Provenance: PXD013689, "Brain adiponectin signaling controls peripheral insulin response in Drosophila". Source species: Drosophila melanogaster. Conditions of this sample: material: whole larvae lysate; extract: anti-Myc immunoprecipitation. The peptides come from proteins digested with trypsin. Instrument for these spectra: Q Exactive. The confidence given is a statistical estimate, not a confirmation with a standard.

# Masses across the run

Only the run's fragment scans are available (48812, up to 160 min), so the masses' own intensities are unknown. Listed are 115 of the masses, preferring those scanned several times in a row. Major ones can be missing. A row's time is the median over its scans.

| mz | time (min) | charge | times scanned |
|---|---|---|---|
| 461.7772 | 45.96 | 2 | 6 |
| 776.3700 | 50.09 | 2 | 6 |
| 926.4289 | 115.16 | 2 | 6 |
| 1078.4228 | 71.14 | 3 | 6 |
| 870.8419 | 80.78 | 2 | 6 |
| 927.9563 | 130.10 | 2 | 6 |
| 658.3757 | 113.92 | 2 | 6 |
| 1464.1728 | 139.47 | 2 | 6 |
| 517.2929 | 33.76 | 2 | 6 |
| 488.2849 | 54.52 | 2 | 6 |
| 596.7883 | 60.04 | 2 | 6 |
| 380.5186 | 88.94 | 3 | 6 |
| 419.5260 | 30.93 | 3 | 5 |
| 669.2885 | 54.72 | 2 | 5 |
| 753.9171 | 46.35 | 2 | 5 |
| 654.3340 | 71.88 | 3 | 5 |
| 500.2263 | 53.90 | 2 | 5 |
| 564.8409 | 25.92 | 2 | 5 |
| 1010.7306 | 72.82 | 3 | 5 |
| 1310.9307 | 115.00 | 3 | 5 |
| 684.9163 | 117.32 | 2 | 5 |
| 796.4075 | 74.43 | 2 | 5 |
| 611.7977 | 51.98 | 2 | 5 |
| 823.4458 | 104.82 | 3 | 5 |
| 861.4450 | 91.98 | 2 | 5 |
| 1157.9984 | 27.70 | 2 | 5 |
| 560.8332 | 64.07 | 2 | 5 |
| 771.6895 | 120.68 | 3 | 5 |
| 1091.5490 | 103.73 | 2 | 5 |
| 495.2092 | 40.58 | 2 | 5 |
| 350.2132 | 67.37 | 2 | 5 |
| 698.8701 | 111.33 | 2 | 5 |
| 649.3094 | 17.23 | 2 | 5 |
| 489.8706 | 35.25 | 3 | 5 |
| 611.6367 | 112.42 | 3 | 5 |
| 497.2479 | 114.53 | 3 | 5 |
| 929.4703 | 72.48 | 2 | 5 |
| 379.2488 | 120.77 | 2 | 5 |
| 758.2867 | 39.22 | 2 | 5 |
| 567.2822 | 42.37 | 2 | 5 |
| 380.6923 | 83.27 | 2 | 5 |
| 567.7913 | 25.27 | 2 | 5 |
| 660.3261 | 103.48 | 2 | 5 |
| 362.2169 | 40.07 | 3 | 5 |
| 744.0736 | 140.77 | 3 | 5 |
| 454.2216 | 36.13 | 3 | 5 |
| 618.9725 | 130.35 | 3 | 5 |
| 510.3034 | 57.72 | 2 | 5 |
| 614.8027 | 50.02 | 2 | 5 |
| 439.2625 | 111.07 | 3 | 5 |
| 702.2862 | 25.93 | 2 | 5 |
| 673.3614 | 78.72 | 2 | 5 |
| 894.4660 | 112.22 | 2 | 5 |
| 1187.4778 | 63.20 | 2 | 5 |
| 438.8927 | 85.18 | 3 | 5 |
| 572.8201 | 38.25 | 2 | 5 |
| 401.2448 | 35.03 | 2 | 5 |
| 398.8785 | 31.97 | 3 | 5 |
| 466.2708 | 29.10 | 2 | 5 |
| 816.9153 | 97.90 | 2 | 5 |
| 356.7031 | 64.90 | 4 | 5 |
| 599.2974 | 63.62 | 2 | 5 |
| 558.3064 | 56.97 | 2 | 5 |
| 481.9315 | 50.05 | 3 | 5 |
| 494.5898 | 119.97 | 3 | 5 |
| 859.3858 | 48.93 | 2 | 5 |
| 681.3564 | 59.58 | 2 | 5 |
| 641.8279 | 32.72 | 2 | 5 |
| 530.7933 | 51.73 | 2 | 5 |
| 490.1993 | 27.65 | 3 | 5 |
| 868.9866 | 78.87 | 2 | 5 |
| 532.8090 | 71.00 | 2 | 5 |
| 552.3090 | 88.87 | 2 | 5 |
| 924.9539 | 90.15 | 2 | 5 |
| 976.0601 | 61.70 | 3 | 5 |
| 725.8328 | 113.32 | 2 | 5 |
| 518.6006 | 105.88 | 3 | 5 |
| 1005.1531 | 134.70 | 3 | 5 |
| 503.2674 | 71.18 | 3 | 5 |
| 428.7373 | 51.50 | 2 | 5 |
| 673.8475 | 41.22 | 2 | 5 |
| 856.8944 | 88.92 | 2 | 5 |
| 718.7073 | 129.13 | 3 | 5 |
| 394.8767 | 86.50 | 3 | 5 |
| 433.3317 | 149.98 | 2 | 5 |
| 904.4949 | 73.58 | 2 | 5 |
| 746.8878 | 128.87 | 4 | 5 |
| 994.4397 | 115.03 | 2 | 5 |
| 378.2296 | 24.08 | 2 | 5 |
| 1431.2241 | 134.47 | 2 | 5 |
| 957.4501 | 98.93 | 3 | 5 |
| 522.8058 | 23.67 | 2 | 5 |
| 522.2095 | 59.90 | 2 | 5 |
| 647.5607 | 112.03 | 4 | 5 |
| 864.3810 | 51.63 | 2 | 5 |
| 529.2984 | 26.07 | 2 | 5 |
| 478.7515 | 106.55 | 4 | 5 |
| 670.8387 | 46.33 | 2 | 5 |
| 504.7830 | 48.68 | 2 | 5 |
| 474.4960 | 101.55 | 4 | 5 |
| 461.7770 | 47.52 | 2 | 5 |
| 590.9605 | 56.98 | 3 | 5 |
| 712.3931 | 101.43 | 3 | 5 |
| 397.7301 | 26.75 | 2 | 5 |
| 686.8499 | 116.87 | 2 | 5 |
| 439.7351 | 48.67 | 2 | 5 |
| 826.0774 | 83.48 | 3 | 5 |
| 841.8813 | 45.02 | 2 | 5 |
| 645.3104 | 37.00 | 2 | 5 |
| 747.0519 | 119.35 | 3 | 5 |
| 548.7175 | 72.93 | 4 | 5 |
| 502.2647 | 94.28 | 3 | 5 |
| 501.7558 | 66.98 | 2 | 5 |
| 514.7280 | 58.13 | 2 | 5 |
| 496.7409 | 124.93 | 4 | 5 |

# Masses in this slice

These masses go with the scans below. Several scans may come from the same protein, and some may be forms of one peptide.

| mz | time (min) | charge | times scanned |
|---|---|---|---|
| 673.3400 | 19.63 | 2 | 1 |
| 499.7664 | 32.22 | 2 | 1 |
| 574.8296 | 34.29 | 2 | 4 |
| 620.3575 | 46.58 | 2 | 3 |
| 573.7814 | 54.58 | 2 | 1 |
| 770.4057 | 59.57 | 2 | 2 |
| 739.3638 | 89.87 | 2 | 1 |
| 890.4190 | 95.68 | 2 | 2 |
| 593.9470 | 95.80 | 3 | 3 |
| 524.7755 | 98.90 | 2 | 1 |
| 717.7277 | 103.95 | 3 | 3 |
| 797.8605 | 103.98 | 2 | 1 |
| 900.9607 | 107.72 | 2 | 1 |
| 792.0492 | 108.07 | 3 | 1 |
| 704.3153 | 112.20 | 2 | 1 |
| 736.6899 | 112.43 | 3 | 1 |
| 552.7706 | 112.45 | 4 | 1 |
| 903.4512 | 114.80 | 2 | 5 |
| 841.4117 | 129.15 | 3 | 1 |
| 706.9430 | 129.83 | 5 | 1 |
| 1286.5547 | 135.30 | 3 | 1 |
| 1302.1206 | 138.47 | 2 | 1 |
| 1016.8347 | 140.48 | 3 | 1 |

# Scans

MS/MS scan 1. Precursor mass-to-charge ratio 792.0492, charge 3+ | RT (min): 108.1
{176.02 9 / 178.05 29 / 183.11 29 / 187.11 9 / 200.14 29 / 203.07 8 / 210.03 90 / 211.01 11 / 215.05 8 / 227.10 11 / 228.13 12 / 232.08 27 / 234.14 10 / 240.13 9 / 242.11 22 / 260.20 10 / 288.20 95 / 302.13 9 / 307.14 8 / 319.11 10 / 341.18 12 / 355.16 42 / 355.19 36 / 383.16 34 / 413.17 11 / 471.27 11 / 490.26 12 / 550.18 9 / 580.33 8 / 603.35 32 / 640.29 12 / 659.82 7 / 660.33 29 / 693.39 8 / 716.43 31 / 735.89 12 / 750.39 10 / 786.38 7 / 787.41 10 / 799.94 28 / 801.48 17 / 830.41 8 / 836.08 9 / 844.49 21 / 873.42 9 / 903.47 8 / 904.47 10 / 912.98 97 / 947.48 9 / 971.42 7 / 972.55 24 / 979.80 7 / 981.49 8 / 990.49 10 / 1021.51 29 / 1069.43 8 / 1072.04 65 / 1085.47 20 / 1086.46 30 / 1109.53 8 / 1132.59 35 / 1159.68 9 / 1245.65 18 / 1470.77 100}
Peak annotations: y2+ +IR 288.20; y4+ +SD 490.26; y5+ +I 603.35; y6+ +L 716.43; y7+ +Q 844.49; y8+ +Q 972.55; y10+ +LC[Carbamidomethyl] 1245.65; y12+ +PQ 1470.77; y12++ 735.89; y13++ +K 799.94; y15++ +PE 912.98; y17++ +GC[Carbamidomethyl] 1021.51; y18++ +T 1072.04; b2+ +AC[Carbamidomethyl] 232.08; b5+ +TGC[Carbamidomethyl] 550.18; y15-NH3++ 904.47; internal SD 203.07; internal PE 227.10; internal C[Carbamidomethyl]TG 319.11; internal PEKPQL 693.39
Rank 1: AC[Carbamidomethyl]TGC[Carbamidomethyl]PEKPQLC[Carbamidomethyl]QQLISDIR
Conf.: very high
Source protein: Salivary glue protein Sgs-7 (Sgs7, P02841)

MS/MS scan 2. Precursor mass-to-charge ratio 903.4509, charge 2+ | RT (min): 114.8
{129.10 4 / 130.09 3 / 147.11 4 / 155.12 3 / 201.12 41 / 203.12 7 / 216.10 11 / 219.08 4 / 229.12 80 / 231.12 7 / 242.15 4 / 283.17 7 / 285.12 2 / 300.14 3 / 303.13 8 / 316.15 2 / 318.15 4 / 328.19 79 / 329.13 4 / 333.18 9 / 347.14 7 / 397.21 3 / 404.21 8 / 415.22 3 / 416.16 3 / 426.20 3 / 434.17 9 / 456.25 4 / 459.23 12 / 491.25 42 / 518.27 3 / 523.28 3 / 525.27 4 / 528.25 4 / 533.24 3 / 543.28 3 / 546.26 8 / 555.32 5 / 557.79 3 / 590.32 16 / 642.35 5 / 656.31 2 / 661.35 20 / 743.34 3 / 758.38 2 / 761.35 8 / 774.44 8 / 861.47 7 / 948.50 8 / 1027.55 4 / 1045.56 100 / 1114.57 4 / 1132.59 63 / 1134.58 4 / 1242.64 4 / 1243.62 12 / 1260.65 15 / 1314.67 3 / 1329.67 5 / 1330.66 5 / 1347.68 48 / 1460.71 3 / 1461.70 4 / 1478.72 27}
Peak annotations: no assignments
Rank 1: no confident match

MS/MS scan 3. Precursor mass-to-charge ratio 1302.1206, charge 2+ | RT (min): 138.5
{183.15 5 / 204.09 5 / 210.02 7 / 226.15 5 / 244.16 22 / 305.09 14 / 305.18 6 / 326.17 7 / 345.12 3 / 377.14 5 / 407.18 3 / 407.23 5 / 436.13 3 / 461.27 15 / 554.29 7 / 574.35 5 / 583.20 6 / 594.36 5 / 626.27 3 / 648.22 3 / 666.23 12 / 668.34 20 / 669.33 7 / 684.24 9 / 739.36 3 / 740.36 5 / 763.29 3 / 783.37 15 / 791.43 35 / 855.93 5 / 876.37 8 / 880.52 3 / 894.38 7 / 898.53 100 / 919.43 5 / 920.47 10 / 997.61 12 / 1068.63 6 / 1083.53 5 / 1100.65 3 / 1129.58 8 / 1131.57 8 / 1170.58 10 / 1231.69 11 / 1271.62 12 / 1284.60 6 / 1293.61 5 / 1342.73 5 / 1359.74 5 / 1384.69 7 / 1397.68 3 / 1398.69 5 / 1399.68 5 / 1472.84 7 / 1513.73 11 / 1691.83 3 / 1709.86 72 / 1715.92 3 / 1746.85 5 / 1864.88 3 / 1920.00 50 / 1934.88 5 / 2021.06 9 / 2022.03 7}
Peak annotations: y7+ 791.43; y8+ +E 920.47; y9+ +Y 1083.53; y10+ +S 1170.58; y11+ +T 1271.62; y12+ +L 1384.69; y13+ +E 1513.73; y15+ +PV 1709.86; y17+ +PI 1920.00; y18+ +T 2021.06; b3+ +SGC[Carbamidomethyl] 305.09; b4+ +M 436.13; b5+ +F 583.20; b6+ +T 684.24; b8+ +PI 894.38; y15-H2O+ 1691.83; b6-H2O+ 666.23; b7-H2O+ 763.29; b8-H2O+ 876.37; precursor-NH3++ 1293.61; internal PVE 326.17
Rank 1: SGC[Carbamidomethyl]MFTPIPVELTSYEPETFGLK
Conf.: very high
Source protein: Eukaryotic translation initiation factor 3 subunit F-1 (eIF3f1, Q9VN50)
Looks chimeric with: IVSLFAEQNELQYAVPGGLIGVGTK, charge 2, m/z 1302.21; its peaks: y3+ 305.18; y5+ 461.27; y6+ 574.35; y10+ 898.53; y12+ 1068.63; b10+ 1131.57; y13+ 1231.69; y15+ 1472.84; y17+ 1715.92

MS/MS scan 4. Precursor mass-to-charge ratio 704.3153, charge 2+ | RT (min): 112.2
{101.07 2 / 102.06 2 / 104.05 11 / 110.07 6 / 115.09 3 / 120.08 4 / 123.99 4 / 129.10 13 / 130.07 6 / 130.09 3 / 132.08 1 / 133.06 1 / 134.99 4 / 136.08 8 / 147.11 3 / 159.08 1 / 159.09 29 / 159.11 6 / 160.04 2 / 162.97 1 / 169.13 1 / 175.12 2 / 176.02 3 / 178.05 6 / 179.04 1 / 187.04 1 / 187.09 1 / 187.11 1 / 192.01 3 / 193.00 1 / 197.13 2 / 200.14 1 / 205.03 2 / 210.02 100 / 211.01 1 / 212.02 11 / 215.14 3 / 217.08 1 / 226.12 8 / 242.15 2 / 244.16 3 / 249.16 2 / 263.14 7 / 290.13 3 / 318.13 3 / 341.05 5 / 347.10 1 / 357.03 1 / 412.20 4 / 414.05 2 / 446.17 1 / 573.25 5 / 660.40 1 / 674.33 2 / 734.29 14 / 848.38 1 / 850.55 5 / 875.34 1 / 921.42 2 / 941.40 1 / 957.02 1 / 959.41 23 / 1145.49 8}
Peak annotations: y2+ +MI 263.14; y5+ +PQW 674.33; b6+ 734.29; b8+ +PQ 959.41; b9+ +W 1145.49; b9++ 573.25; internal C[Carbamidomethyl]GE 347.10; internal PQW 412.20; internal VC[Carbamidomethyl]GE 446.17; Q immonium 101.07; E immonium 102.06; M immonium 104.05; W immonium 159.09
Rank 1: KC[Carbamidomethyl]VC[Carbamidomethyl]GEPQWMI
Conf.: high
Source protein: Salivary glue protein Sgs-7 (Sgs7, P02841)

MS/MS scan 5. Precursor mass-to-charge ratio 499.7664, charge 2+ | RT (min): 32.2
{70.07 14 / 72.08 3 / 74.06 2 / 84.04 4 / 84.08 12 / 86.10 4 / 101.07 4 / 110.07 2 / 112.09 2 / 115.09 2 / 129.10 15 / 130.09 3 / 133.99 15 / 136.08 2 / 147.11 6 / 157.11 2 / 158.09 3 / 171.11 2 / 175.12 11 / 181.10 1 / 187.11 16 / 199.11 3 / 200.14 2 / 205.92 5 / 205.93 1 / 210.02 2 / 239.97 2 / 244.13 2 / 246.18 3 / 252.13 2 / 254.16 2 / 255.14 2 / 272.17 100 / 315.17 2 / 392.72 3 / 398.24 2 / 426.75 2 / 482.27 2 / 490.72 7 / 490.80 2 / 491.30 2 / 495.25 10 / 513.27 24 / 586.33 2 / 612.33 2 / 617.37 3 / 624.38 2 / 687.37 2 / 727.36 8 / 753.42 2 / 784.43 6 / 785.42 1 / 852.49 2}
Peak annotations: y1+ +R 175.12; y2+ +P 272.17; y5+ +AKD 586.33; y6+ +T 687.37; y7+ +P 784.43; y7++ 392.72; b6+ 612.33; b7+ +D 727.36; y1-H2O+ 157.11; y1-NH3+ 158.09; y2-H2O+ 254.16; y2-NH3+ 255.14; a2+ 187.11; internal PT-CO 171.11; internal PT-H2O 181.10; internal PT 199.11; internal AK 200.14; internal KD 244.13; internal AKD 315.17; internal PTAK 398.24; internal PTAKD 513.27; P immonium 70.07; V immonium 72.08; T immonium 74.06; K-NH3 immonium 84.08; R-NH3 immonium 112.09
Rank 1: DVPTAKDPR
Conf.: very high
Source protein: Glutamate dehydrogenase, mitochondrial (Gdh, P54385)

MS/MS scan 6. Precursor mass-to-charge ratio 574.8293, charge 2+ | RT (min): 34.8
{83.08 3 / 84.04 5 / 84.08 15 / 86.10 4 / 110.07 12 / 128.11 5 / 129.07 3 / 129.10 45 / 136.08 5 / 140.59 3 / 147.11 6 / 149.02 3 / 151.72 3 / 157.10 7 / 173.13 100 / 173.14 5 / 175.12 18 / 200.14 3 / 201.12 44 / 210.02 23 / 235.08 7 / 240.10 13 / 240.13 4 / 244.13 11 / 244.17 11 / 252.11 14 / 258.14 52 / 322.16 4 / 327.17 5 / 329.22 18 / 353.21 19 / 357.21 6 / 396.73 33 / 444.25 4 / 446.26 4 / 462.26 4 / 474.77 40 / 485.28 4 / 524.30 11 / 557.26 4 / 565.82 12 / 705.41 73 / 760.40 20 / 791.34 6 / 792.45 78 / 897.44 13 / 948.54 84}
Peak annotations: y1+ +K 147.11; y2+ +P 244.17; y6+ 705.41; y6++ 353.21; y7+ +S 792.45; y7++ 396.73; y8++ +V 446.26; y9+ +G 948.54; y9++ 474.77; y10++ +V 524.30; b2+ +TV 201.12; b3+ +G 258.14; b4+ +V 357.21; b5+ +S 444.25; y1-H2O+ 129.10; b3-H2O+ 240.13; a2+ 173.13; a4+ 329.22; precursor-H2O++ 565.82; internal VG 157.10; internal GVS 244.13; internal PAHR 462.26; K-NH3 immonium 84.08; H immonium 110.07
Rank 1: TVGVSPAHRPK
Conf.: very high
Source protein: Eukaryotic translation initiation factor 3 subunit F-1 (eIF3f1, Q9VN50)

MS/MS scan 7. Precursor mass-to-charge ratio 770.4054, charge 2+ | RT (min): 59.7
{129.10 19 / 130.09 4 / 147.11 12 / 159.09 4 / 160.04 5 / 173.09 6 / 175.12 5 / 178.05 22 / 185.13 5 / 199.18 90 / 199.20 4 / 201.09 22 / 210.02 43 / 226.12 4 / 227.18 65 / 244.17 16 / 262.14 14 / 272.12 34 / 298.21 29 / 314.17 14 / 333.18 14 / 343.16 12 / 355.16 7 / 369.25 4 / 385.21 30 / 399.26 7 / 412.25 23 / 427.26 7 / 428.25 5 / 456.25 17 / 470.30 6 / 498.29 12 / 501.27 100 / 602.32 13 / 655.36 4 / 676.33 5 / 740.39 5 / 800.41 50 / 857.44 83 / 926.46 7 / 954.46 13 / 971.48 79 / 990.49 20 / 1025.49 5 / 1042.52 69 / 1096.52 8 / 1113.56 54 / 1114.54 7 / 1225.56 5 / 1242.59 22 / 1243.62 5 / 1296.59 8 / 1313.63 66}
Peak annotations: y1+ +K 147.11; y2+ +D 262.14; y3+ +A 333.18; y5+ +PA 501.27; y6+ +T 602.32; y8+ +PT 800.41; y9+ +G 857.44; y10+ +N 971.48; y11+ +A 1042.52; y12+ +A 1113.56; y13+ +E 1242.59; y14+ +A 1313.63; b2+ +II 227.18; b3+ +A 298.21; b4+ +E 427.26; b5+ +A 498.29; b8+ +ANG 740.39; y1-H2O+ 129.10; y1-NH3+ 130.09; y10-NH3+ 954.46; y11-NH3+ 1025.49; y12-NH3+ 1096.52; y13-NH3+ 1225.56; a2+ 199.18; a4+ 399.26; a5+ 470.30; internal AE-CO 173.09; internal IA 185.13; internal AE 201.09; internal AEA 272.12; internal IAE 314.17; internal AEAA 343.16; internal PAAD 355.16; internal IAEA 385.21
Rank 1: IIAEAANGPTTPAADK
Conf.: very high
Source protein: Glutamate dehydrogenase, mitochondrial (Gdh, P54385)

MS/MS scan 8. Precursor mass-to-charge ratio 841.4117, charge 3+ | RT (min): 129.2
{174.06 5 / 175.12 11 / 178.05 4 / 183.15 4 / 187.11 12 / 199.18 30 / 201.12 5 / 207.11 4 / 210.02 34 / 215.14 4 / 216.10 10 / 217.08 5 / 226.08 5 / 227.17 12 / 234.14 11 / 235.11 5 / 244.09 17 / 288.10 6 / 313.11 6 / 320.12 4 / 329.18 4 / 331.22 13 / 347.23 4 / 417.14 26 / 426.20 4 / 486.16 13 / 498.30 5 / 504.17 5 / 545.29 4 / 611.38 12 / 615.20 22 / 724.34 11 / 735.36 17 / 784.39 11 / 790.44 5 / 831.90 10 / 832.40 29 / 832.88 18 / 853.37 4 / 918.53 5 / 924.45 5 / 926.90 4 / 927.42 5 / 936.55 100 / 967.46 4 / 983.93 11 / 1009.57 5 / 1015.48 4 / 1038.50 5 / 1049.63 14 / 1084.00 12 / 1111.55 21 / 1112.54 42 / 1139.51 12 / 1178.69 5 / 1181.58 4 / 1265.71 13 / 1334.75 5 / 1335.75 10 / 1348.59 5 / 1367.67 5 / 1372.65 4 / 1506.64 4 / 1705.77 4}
Peak annotations: y2+ +SK 234.14; y3+ +I 347.23; y8+ 967.46; y11+ +DEH 1348.59; y12++ +V 724.34; y14+ +EE 1705.77; y14++ 853.37; y15++ +F 926.90; y16++ +N 983.93; y18++ +SI 1084.00; b2+ +LL 227.17; y4-NH3++ 215.14; y19-NH3++ 1139.51; a2+ 199.18
Rank 1: LLQSINFEEVDEHNYDEVISK isolated at M+1
Conf.: very high
Source protein: Ribosomal RNA processing protein 1 homolog (Nnp-1, Q9VJZ7)

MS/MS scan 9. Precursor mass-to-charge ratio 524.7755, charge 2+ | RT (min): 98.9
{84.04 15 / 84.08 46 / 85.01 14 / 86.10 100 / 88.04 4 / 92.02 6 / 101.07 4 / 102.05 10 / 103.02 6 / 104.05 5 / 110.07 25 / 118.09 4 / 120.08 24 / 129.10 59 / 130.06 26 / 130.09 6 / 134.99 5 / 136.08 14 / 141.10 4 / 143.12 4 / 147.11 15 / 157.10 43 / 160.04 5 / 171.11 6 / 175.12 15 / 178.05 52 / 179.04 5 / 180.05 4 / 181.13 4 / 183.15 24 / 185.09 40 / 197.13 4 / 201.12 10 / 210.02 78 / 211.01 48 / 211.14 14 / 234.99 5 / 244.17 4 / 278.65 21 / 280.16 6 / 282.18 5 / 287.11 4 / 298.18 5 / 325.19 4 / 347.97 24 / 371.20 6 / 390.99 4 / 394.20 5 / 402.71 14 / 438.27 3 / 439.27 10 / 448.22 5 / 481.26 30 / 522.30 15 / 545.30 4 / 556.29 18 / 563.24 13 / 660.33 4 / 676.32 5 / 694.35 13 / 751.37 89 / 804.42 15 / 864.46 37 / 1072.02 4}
Peak annotations: y1+ +R 175.12; y4+ +FLS 522.30; y6+ +GD 694.35; y7+ +G 751.37; y8+ +L 864.46; y9++ +P 481.26; b2+ +SP 185.09; b3+ +L 298.18; b3-H2O+ 280.16; a2+ 157.10; internal PLGG 325.19; L/I immonium 86.10; D immonium 88.04; F immonium 120.08
Rank 1: SPLGGDFLSR
Conf.: very high
Source protein: Brahma associated protein 55kD (Bap55, Q7K012)

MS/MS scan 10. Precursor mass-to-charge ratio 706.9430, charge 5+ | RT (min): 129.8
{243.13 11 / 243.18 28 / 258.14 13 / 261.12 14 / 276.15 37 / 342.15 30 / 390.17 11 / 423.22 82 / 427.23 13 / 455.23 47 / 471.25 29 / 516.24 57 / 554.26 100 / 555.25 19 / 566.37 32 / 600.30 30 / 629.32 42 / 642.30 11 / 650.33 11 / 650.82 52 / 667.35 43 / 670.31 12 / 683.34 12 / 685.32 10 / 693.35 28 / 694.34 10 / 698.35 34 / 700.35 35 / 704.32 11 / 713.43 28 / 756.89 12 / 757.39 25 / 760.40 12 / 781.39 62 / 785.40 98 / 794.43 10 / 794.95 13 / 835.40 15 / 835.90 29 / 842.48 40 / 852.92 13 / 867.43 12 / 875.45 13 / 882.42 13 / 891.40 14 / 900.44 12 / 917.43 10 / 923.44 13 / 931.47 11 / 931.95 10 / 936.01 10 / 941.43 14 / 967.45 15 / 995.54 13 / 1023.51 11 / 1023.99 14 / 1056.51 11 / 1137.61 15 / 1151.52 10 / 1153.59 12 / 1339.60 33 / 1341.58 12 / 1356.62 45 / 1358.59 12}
Peak annotations: y2+ +EK 276.15; y3+ +F 423.22; y4+ +M 554.26; y5+ +L 667.35; y6+ +N 781.39; y8+ +GE 967.45; y11+ +PYE 1356.62; y14++ +N[Deamidated]AK 835.90; b4+ 471.25; b10++ 600.30; b11++ +T 650.82; b13++ +IV 756.89; b14++ +G 785.40; b18++ 1023.99; b24+++ 917.43; y2-H2O+ 258.14; y5-NH3+ 650.33; y11-NH3+ 1339.60; y15-NH3++ 891.40; b11-NH3++ 642.30; b12-H2O++ 698.35; internal LE 243.13; internal PY 261.12; internal PYE 390.17
Rank 1: LLEDYKNEHGTIVGYQN[Deamidated]AKPYEGENLMFEK
Conf.: low
Other possibilities: LLEDYKNEHGTIVGYQ[Deamidated]NAKPYEGENLMFEK [very low]; LLEDYKNEHGTIVGYQNAKPYEGENLMFEK isolated at M+1 [very low]
Source protein: Glutamate dehydrogenase, mitochondrial (Gdh, P54385), if the peptide is right

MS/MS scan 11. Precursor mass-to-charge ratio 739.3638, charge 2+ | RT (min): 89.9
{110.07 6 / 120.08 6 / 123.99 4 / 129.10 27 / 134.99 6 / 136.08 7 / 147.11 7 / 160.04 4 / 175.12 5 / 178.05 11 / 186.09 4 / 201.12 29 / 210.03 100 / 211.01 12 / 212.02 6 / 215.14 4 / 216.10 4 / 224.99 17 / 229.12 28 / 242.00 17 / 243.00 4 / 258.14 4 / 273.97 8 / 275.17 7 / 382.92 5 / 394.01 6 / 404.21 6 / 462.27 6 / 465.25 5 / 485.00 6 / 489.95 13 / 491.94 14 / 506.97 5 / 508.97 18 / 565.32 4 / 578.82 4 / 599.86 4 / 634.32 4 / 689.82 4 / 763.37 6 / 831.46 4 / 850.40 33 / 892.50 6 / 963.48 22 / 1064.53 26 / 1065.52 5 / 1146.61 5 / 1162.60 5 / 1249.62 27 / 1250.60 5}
Peak annotations: y1+ +K 147.11; y2+ +Q 275.17; y3+ +E 404.21; y5+ +MV 634.32; y6+ +E 763.37; y7+ +S 850.40; y8+ +L 963.48; y9+ +T 1064.53; y12++ +EGQ 689.82; b2+ +VE 229.12; y1-H2O+ 129.10; a2+ 201.12; a3+ 258.14
Rank 1: VEGQTLSEMVEQK
Conf.: very high
Source protein: Ribosomal RNA processing protein 1 homolog (Nnp-1, Q9VJZ7)

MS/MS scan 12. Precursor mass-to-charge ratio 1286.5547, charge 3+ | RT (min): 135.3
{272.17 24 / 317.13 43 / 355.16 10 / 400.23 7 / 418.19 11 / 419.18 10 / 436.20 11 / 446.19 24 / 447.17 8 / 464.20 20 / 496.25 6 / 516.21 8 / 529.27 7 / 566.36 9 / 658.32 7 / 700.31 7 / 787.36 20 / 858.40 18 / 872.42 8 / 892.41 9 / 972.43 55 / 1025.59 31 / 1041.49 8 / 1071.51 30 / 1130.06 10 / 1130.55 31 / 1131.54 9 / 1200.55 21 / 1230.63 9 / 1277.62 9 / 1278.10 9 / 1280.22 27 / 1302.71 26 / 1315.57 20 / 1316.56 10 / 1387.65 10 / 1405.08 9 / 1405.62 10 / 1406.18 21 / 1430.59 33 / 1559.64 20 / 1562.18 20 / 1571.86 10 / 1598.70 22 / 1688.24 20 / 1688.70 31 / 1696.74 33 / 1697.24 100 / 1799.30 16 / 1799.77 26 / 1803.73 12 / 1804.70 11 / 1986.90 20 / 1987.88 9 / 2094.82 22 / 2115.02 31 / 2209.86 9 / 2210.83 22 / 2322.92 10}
Peak annotations: y2+ +PR 272.17; y3+ +Q 400.23; y4+ +E 529.27; y5+ +E 658.32; y6+ +E 787.36; y7+ +A 858.40; y8+ +N 972.43; y9+ +V 1071.51; y10+ +E 1200.55; y11+ +D 1315.57; y12+ +D 1430.59; y13+ +E 1559.64; y14+ +E 1688.70; y15+ +D 1803.73; y18+ +SGF 2094.82; y19+ +D 2209.86; y20+ +L 2322.92; y27++ 1562.18; y30++ +PTA 1696.74; b3+ +QMG 317.13; b4+ +F 464.20; b13+ 1405.62; y30-NH3++ 1688.24; b4-H2O+ 446.19; b4-NH3+ 447.17; b16-H2O++ 872.42; a4+ 436.20; precursor-NH3+++ 1280.22; internal EQP 355.16; y30++ isotope 1697.24
Rank 1: QMGFPTASIDDIEKLDSGFDEEDDEVNAEEEQPR isolated at M+2
Conf.: high
Source protein: Ribosomal RNA processing protein 1 homolog (Nnp-1, Q9VJZ7)

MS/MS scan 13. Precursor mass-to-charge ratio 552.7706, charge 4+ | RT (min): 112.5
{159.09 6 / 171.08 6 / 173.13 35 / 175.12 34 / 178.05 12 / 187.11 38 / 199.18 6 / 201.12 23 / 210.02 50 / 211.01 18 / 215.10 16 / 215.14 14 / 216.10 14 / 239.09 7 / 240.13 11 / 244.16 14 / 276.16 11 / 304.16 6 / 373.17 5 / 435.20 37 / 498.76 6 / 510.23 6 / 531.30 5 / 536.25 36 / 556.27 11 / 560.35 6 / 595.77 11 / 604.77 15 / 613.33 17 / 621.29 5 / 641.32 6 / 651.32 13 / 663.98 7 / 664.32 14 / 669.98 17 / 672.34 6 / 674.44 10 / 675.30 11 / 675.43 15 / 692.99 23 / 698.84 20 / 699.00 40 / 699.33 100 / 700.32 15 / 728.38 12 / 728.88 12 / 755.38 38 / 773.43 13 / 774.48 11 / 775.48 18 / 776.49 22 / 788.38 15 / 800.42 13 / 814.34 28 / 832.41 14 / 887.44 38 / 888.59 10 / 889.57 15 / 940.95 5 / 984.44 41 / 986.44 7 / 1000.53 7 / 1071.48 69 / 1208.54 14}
Peak annotations: y1+ +R 175.12; y2+ +E 304.16; y3+ +M 435.20; y4+ +T 536.25; y6+ +DY 814.34; y8+ +GL 984.44; y9+ +S 1071.48; y10+ +H 1208.54; y10++ 604.77; y14++ 832.41; y18+++ 669.98; y19+++ +S 699.00; b2+ +IS 201.12; b8+ 788.38; b10+ +IV 1000.53; b13++ +HSG 641.32; b15++ +LD 755.38; b17++ +YT 887.44; y10-H2O++ 595.77; b3-H2O+ 240.13; a2+ 173.13; internal SGA 216.10; internal EKD 373.17
Rank 1: ISGASEKDIVHSGLDYTMER
Conf.: very high
Source protein: Glutamate dehydrogenase, mitochondrial (Gdh, P54385)

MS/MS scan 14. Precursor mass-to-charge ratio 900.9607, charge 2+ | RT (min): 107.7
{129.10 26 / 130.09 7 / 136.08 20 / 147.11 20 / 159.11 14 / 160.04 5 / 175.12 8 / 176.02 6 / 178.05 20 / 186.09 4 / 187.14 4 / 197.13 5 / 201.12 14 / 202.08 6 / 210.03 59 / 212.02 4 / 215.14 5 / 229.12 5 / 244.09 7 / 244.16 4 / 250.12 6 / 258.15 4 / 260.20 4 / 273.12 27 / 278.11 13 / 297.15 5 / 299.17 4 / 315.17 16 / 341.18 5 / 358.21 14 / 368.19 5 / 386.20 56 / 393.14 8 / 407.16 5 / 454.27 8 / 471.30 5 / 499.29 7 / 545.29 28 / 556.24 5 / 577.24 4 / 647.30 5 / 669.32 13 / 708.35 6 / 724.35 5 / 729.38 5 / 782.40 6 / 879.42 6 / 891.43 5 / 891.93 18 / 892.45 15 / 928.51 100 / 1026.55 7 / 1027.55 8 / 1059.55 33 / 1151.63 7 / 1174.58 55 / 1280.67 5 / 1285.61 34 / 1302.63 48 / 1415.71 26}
Peak annotations: y1+ +K 147.11; y2+ +I 260.20; y8+ 928.51; y9+ +M 1059.55; y10+ +D 1174.58; y11+ +Q 1302.63; y12+ +L 1415.71; y12++ 708.35; b2+ +IS 201.12; b3+ +N 315.17; b4+ +A 386.20; b5+ +L 499.29; y1-H2O+ 129.10; y1-NH3+ 130.09; y11-NH3+ 1285.61; b3-H2O+ 297.15; b4-H2O+ 368.19; b7-H2O+ 724.35; a4+ 358.21; a5+ 471.30; precursor-NH3++ 892.45; internal NA 186.09; internal SN 202.08; internal QD 244.09; internal SNA 273.12; internal NAL 299.17; internal PSNEQ 556.24; internal PSNEQL 669.32
Rank 1: ISNALQDMPSNEQLIK
Conf.: very high
Source protein: CDK5RAP3 protein homolog (CG30291, Q95SK3)

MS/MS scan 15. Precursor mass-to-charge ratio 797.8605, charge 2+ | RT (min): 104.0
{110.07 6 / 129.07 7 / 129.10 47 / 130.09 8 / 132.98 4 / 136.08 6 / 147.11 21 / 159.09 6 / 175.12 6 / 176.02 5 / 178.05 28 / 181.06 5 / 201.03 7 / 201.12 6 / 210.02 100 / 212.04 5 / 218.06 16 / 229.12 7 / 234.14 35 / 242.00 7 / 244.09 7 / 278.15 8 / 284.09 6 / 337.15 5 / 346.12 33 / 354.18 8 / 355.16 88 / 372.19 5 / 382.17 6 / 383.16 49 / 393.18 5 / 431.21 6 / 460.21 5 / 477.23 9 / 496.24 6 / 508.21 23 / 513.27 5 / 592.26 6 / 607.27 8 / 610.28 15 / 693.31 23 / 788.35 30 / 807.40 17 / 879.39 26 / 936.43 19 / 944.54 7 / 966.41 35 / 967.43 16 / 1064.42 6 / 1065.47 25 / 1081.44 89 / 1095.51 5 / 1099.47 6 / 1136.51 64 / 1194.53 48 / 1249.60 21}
Peak annotations: y1+ +K 147.11; y2+ +M 278.15; y3+ +D 393.18; y4+ +D 508.21; y5+ +V 607.27; y7+ +SL 807.40; y8+ +E 936.43; y9+ +E 1065.47; y10+ +A 1136.51; y11+ +I 1249.60; b2+ +GC[Carbamidomethyl] 218.06; b3+ +Q 346.12; y1-H2O+ 129.10; y1-NH3+ 130.09
Rank 1: GC[Carbamidomethyl]QIAEESLVDDMK
Conf.: very high
Source protein: Glutamate dehydrogenase, mitochondrial (Gdh, P54385)

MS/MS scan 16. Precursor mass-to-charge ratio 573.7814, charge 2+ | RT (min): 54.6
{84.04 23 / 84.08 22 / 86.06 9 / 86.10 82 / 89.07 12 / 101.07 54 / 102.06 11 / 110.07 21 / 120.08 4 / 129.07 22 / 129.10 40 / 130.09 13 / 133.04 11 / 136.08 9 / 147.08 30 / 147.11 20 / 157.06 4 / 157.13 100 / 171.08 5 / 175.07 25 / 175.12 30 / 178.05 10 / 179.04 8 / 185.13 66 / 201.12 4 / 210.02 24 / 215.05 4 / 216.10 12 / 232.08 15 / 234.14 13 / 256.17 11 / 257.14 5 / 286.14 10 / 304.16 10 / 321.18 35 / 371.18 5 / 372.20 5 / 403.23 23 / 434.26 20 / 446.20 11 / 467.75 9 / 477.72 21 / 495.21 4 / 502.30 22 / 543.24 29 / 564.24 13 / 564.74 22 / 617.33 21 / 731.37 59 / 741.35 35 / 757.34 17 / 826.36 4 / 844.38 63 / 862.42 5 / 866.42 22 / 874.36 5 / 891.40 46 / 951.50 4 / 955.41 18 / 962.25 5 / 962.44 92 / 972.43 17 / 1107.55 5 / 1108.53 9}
Peak annotations: y1+ +R 175.12; y2+ +E 304.16; y3+ +V 403.23; y4+ +V 502.30; y5+ +D 617.33; y6+ +N 731.37; y7+ +C[Carbamidomethyl] 891.40; y7++ 446.20; y8+ +A 962.44; b2+ +AL 185.13; b3+ +A 256.17; b9-NH3+ 955.41; a2+ 157.13; internal AC[Carbamidomethyl] 232.08; E-H2O immonium 84.04; L/I immonium 86.10; E immonium 102.06; C(cam) immonium 133.04
Rank 1: ALAC[Carbamidomethyl]NDVVER
Conf.: very high
Source protein: Ribosomal RNA processing protein 1 homolog (Nnp-1, Q9VJZ7)

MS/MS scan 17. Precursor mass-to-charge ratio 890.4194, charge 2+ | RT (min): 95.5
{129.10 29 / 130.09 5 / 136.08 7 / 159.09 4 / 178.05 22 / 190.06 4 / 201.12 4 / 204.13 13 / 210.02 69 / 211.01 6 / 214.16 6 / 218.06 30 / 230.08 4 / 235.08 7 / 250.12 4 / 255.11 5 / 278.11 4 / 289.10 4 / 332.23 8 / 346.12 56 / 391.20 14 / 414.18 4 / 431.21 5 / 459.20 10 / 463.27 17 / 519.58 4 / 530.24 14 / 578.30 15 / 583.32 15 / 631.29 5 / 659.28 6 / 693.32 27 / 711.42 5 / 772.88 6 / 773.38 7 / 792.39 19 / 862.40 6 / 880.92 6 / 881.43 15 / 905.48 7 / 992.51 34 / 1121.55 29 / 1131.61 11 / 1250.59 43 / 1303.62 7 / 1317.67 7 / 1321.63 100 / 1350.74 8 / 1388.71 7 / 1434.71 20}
Relative to scan 15, the neutral mass is about 185.12 Da heavier. Recurring here: scan 15's b2+ and b3+. Shifted by that mass: that scan's y1+ to 332.23 (y3+ here), y2+ to 463.27 (y4+ here), y3+ to 578.30 (y5+ here), y4+ to 693.32 (y6+ here), y5+ to 792.39 (y7+ here).
Peak annotations: y2+ +GK 204.13; y3+ +K 332.23; y4+ +M 463.27; y5+ +D 578.30; y6+ +D 693.32; y7+ +V 792.39; y8+ +L 905.48; y9+ +S 992.51; y10+ +E 1121.55; y11+ +E 1250.59; y12+ +A 1321.63; y13+ +I 1434.71; b2+ +GC[Carbamidomethyl] 218.06; b3+ +Q 346.12; b4+ +I 459.20; b5+ +A 530.24; b6+ +E 659.28; y1-H2O+ 129.10; y1-NH3+ 130.09; y12-H2O+ 1303.62; y14-H2O++ 772.88; y14-NH3++ 773.38; a2+ 190.06; a4+ 431.21; a6+ 631.29; internal SL 201.12; internal C[Carbamidomethyl]Q 289.10
Rank 1: GC[Carbamidomethyl]QIAEESLVDDMKGK
Conf.: very high
Source protein: Glutamate dehydrogenase, mitochondrial (Gdh, P54385)

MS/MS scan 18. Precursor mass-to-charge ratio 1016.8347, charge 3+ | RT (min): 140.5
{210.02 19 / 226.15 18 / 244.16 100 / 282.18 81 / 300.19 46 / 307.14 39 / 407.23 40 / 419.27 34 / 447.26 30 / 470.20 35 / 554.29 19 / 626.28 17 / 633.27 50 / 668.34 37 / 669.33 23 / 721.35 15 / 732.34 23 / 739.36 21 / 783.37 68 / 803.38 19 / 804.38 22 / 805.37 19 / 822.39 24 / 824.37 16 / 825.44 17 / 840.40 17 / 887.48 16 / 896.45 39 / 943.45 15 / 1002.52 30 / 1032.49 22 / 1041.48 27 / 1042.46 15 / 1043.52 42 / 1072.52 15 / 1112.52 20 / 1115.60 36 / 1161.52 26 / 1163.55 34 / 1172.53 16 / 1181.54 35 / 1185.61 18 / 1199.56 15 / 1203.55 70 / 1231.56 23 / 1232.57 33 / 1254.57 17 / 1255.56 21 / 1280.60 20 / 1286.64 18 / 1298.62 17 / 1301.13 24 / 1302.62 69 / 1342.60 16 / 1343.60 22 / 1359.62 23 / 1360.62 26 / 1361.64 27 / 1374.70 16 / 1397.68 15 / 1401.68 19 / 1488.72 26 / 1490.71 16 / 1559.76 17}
Peak annotations: y7+ 887.48; y8+ +D 1002.52; y9+ +L 1115.60; y11+ +C[Carbamidomethyl]V 1374.70; y26++ 1488.72; b8+ 824.37; b11+ +PEL 1163.55
Rank 1: AGNVDVHMPELPLNADC[Carbamidomethyl]VLDELQTQLR isolated at M+1
Conf.: low
Other possibilities: AGNVDVHMPELPLN[Deamidated]ADC[Carbamidomethyl]VLDELQTQLR [very low]
Deamidation and a 13C precursor both add about 1 Da.
Source protein: Ribosomal RNA processing protein 1 homolog (Nnp-1, Q9VJZ7)

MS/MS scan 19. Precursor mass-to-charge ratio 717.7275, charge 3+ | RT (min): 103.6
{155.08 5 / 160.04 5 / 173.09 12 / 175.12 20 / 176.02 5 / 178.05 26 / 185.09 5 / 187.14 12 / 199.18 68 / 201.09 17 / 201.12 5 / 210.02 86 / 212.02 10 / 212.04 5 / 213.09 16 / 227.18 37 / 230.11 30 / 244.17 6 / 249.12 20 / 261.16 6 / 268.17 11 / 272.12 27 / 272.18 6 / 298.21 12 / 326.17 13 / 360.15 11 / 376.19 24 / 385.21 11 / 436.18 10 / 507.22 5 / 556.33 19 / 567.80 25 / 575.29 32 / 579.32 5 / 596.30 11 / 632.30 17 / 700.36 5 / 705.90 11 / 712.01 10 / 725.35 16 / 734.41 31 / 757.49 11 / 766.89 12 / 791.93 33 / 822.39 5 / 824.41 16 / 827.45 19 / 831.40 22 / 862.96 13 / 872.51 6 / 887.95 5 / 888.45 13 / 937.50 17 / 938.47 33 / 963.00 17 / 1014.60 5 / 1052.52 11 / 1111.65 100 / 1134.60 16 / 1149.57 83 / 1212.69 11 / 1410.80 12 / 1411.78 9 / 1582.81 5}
Peak annotations: y1+ +R 175.12; y6+ 757.49; y7+ +D 872.51; y9+ +AA 1014.60; y10+ +P 1111.65; y10++ 556.33; y11+ +T 1212.69; y13+ +PT 1410.80; y13++ 705.90; y14++ +G 734.41; y15++ +N[Deamidated] 791.93; y16++ +A 827.45; y17++ +A 862.96; y19++ +AE 963.00; b2+ +II 227.18; b3+ +A 298.21; a2+ 199.18; internal AEA 272.12; internal IAEA 385.21
Rank 1: IIAEAAN[Deamidated]GPTTPAADKILIDR
Conf.: very high
Source protein: Glutamate dehydrogenase, mitochondrial (Gdh, P54385)

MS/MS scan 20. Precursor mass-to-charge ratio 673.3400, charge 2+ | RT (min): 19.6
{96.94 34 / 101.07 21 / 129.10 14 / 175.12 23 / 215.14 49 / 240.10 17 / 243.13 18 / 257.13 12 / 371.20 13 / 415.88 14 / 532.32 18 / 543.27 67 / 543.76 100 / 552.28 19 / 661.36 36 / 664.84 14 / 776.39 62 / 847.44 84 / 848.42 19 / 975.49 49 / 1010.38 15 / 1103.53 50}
Peak annotations: y1+ +R 175.12; y4+ +TQK 532.32; y5+ +E 661.36; y6+ +D 776.39; y7+ +A 847.44; y8+ +Q 975.49; y9++ +Q 552.28; b2+ +LE 243.13; b3+ +Q 371.20; y9-H2O++ 543.27; y9-NH3++ 543.76; a2+ 215.14; internal QQ 257.13; Q immonium 101.07
Rank 1: LEQQADETQKR
Conf.: very high
Source protein: CDK5RAP3 protein homolog (CG30291, Q95SK3)

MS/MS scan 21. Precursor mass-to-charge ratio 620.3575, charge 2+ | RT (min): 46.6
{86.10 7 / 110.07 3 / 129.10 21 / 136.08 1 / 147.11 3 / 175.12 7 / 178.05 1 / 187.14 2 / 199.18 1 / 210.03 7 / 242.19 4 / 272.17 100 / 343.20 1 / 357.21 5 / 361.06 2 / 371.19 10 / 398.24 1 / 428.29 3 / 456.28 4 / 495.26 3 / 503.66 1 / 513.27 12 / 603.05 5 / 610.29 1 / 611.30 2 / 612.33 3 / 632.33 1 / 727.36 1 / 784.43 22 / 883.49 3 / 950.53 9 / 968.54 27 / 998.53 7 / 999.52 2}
Against scan 5, the neutral mass is about 241.18 Da heavier. Recurring here: scan 5's y1+, y2+ and y7+. Moved by the same mass: scan 5's b7+ to 968.54 (b9+ here).
Peak annotations: y1+ +R 175.12; y2+ +P 272.17; y7+ 784.43; y8+ +V 883.49; y9+ +D 998.53; b2+ +LK 242.19; b3+ +D 357.21; b4+ +V 456.28; b9+ 968.54; b9-H2O+ 950.53; a4+ 428.29; internal KDV 343.20; internal PTAK 398.24; internal PTAKD 513.27; L/I immonium 86.10
Rank 1: LKDVPTAKDPR
Conf.: very high
Source protein: Glutamate dehydrogenase, mitochondrial (Gdh, P54385)

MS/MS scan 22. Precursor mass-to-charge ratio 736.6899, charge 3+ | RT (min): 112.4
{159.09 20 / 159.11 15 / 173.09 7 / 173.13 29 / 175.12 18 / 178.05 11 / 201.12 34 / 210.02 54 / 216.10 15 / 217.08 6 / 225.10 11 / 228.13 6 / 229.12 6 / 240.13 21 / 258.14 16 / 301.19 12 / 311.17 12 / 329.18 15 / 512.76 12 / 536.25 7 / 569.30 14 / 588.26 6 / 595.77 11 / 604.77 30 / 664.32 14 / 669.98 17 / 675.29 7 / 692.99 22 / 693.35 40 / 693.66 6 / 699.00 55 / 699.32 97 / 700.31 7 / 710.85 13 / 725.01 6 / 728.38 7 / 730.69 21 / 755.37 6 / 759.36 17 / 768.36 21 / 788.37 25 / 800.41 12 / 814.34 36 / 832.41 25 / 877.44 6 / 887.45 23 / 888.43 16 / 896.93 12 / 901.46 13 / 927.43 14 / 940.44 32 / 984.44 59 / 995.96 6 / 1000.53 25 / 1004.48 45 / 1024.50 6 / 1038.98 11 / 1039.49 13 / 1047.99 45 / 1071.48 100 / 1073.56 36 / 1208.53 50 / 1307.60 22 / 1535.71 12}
The same neutral mass as scan 13, at another charge and at about the same time. The peaks in common include scan 13's y6+, y8+, y9+, y10+, y10++, y14++, y18+++ and y19+++.
Peak annotations: y1+ +R 175.12; y4+ +TME 536.25; y6+ +DY 814.34; y7+ +L 927.43; y8+ +G 984.44; y9+ +S 1071.48; y10+ +H 1208.53; y10++ 604.77; y11+ +V 1307.60; y12++ +I 710.85; y13+ +D 1535.71; y13++ 768.36; y14++ +K 832.41; y15++ +E 896.93; y16++ +S 940.44; y18++ +GA 1004.48; y18+++ 669.98; y19++ +S 1047.99; y19+++ 699.00; b2+ +IS 201.12; b3+ +G 258.14; b4+ +A 329.18; b8+ 788.37; b9+ +I 901.46; b10+ +V 1000.53; b11++ +H 569.30; b15++ 755.37; b17++ +YT 887.45; y10-H2O++ 595.77; y13-H2O++ 759.36; y18-NH3++ 995.96; y19-H2O++ 1038.98; b3-H2O+ 240.13; b4-H2O+ 311.17; a2+ 173.13; a4+ 301.19; precursor-H2O+++ 730.69; internal SGA 216.10; internal SE 217.08; internal HS 225.10; internal DI 229.12
Rank 1: ISGASEKDIVHSGLDYTMER
Conf.: very high
Source protein: Glutamate dehydrogenase, mitochondrial (Gdh, P54385)

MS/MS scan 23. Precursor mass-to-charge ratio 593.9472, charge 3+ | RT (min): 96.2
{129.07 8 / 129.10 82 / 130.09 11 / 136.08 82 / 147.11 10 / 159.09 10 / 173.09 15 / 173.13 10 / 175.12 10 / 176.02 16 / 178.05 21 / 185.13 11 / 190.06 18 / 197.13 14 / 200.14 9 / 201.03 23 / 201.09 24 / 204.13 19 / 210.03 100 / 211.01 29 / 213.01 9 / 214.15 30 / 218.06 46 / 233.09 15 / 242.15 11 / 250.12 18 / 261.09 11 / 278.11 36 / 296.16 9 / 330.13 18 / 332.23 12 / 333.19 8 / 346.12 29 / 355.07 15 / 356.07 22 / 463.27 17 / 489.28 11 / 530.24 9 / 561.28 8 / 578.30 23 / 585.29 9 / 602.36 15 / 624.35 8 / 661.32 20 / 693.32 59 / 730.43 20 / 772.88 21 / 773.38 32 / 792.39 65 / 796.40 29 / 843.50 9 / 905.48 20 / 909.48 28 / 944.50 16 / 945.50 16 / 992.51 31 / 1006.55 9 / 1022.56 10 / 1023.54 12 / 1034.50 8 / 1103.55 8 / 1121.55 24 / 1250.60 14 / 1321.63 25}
The same neutral mass as scan 17, in a different charge state. The peaks in common include that scan's y5+, y6+, y7+, y8+, y9+, y10+, y11+ and y12+.
Peak annotations: y1+ +K 147.11; y2+ +G 204.13; y3+ +K 332.23; y4+ +M 463.27; y5+ +D 578.30; y6+ +D 693.32; y7+ +V 792.39; y8+ +L 905.48; y9+ +S 992.51; y10+ +E 1121.55; y10++ 561.28; y11+ +E 1250.60; y12+ +A 1321.63; y12++ 661.32; b2+ +GC[Carbamidomethyl] 218.06; b3+ +Q 346.12; y1-H2O+ 129.10; y1-NH3+ 130.09; y14-H2O++ 772.88; y14-NH3++ 773.38; a2+ 190.06; internal AEE 330.13
Rank 1: GC[Carbamidomethyl]QIAEESLVDDMKGK
Conf.: very high
Source protein: Glutamate dehydrogenase, mitochondrial (Gdh, P54385)

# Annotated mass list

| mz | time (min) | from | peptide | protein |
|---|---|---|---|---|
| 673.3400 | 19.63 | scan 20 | LEQQADETQKR | CG30291 |
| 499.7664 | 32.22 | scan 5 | DVPTAKDPR | Gdh |
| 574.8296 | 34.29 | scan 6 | TVGVSPAHRPK | eIF3f1 |
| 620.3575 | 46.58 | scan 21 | LKDVPTAKDPR | Gdh |
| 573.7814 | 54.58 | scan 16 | ALAC[Carbamidomethyl]NDVVER | Nnp-1 |
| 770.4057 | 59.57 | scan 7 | IIAEAANGPTTPAADK | Gdh |
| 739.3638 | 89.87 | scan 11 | VEGQTLSEMVEQK | Nnp-1 |
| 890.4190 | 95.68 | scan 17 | GC[Carbamidomethyl]QIAEESLVDDMKGK | Gdh |
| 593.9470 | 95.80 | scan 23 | GC[Carbamidomethyl]QIAEESLVDDMKGK | Gdh |
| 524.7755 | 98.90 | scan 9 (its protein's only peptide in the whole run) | SPLGGDFLSR | Bap55 (rests on one peptide) |
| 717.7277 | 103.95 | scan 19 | IIAEAAN[Deamidated]GPTTPAADKILIDR | Gdh |
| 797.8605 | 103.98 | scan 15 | GC[Carbamidomethyl]QIAEESLVDDMK | Gdh |
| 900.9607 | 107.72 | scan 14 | ISNALQDMPSNEQLIK | CG30291 |
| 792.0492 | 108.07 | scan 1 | AC[Carbamidomethyl]TGC[Carbamidomethyl]PEKPQLC[Carbamidomethyl]QQLISDIR | Sgs7 |
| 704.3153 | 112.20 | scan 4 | KC[Carbamidomethyl]VC[Carbamidomethyl]GEPQWMI | Sgs7 |
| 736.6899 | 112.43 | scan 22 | ISGASEKDIVHSGLDYTMER | Gdh |
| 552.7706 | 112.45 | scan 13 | ISGASEKDIVHSGLDYTMER | Gdh |
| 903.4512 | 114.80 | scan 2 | unknown | - |
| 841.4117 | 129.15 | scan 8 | LLQSINFEEVDEHNYDEVISK isolated at M+1 | Nnp-1 |
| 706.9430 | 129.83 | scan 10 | LLEDYKNEHGTIVGYQN[Deamidated]AKPYEGENLMFEK (only a guess) | Gdh, if the peptide is right |
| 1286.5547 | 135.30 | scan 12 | QMGFPTASIDDIEKLDSGFDEEDDEVNAEEEQPR isolated at M+2 | Nnp-1 |
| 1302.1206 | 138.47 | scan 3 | SGC[Carbamidomethyl]MFTPIPVELTSYEPETFGLK | eIF3f1 |
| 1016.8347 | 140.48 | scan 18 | AGNVDVHMPELPLNADC[Carbamidomethyl]VLDELQTQLR isolated at M+1 (uncertain) | Nnp-1 |

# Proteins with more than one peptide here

- Scans 1 and 4: 2 peptides of Salivary glue protein Sgs-7 (Sgs7, P02841). These scans cover residues 37-56 and 64-74 of its 74 residues.
- Scans 3 and 6: 2 peptides of Eukaryotic translation initiation factor 3 subunit F-1 (eIF3f1, Q9VN50). These scans cover residues 144-166 and 171-181 of its 280 residues.
- Scans 5, 7, 13, 15, 17, 19, 21, 22 and 23: 7 peptides of Glutamate dehydrogenase, mitochondrial (Gdh, P54385). These scans cover residues 46-56, 68-83, 392-412 and 502-521 of its 562 residues. Scan 10 may belong here too.
- Scans 8, 11, 12, 16 and 18: 5 peptides of Ribosomal RNA processing protein 1 homolog (Nnp-1, Q9VJZ7). These scans cover residues 46-55, 269-302, 310-336, 373-385 and 414-434 of its 687 residues.
- Scans 14 and 20: 2 peptides of CDK5RAP3 protein homolog (CG30291, Q95SK3). These scans cover residues 40-55 and 135-145 of its 509 residues.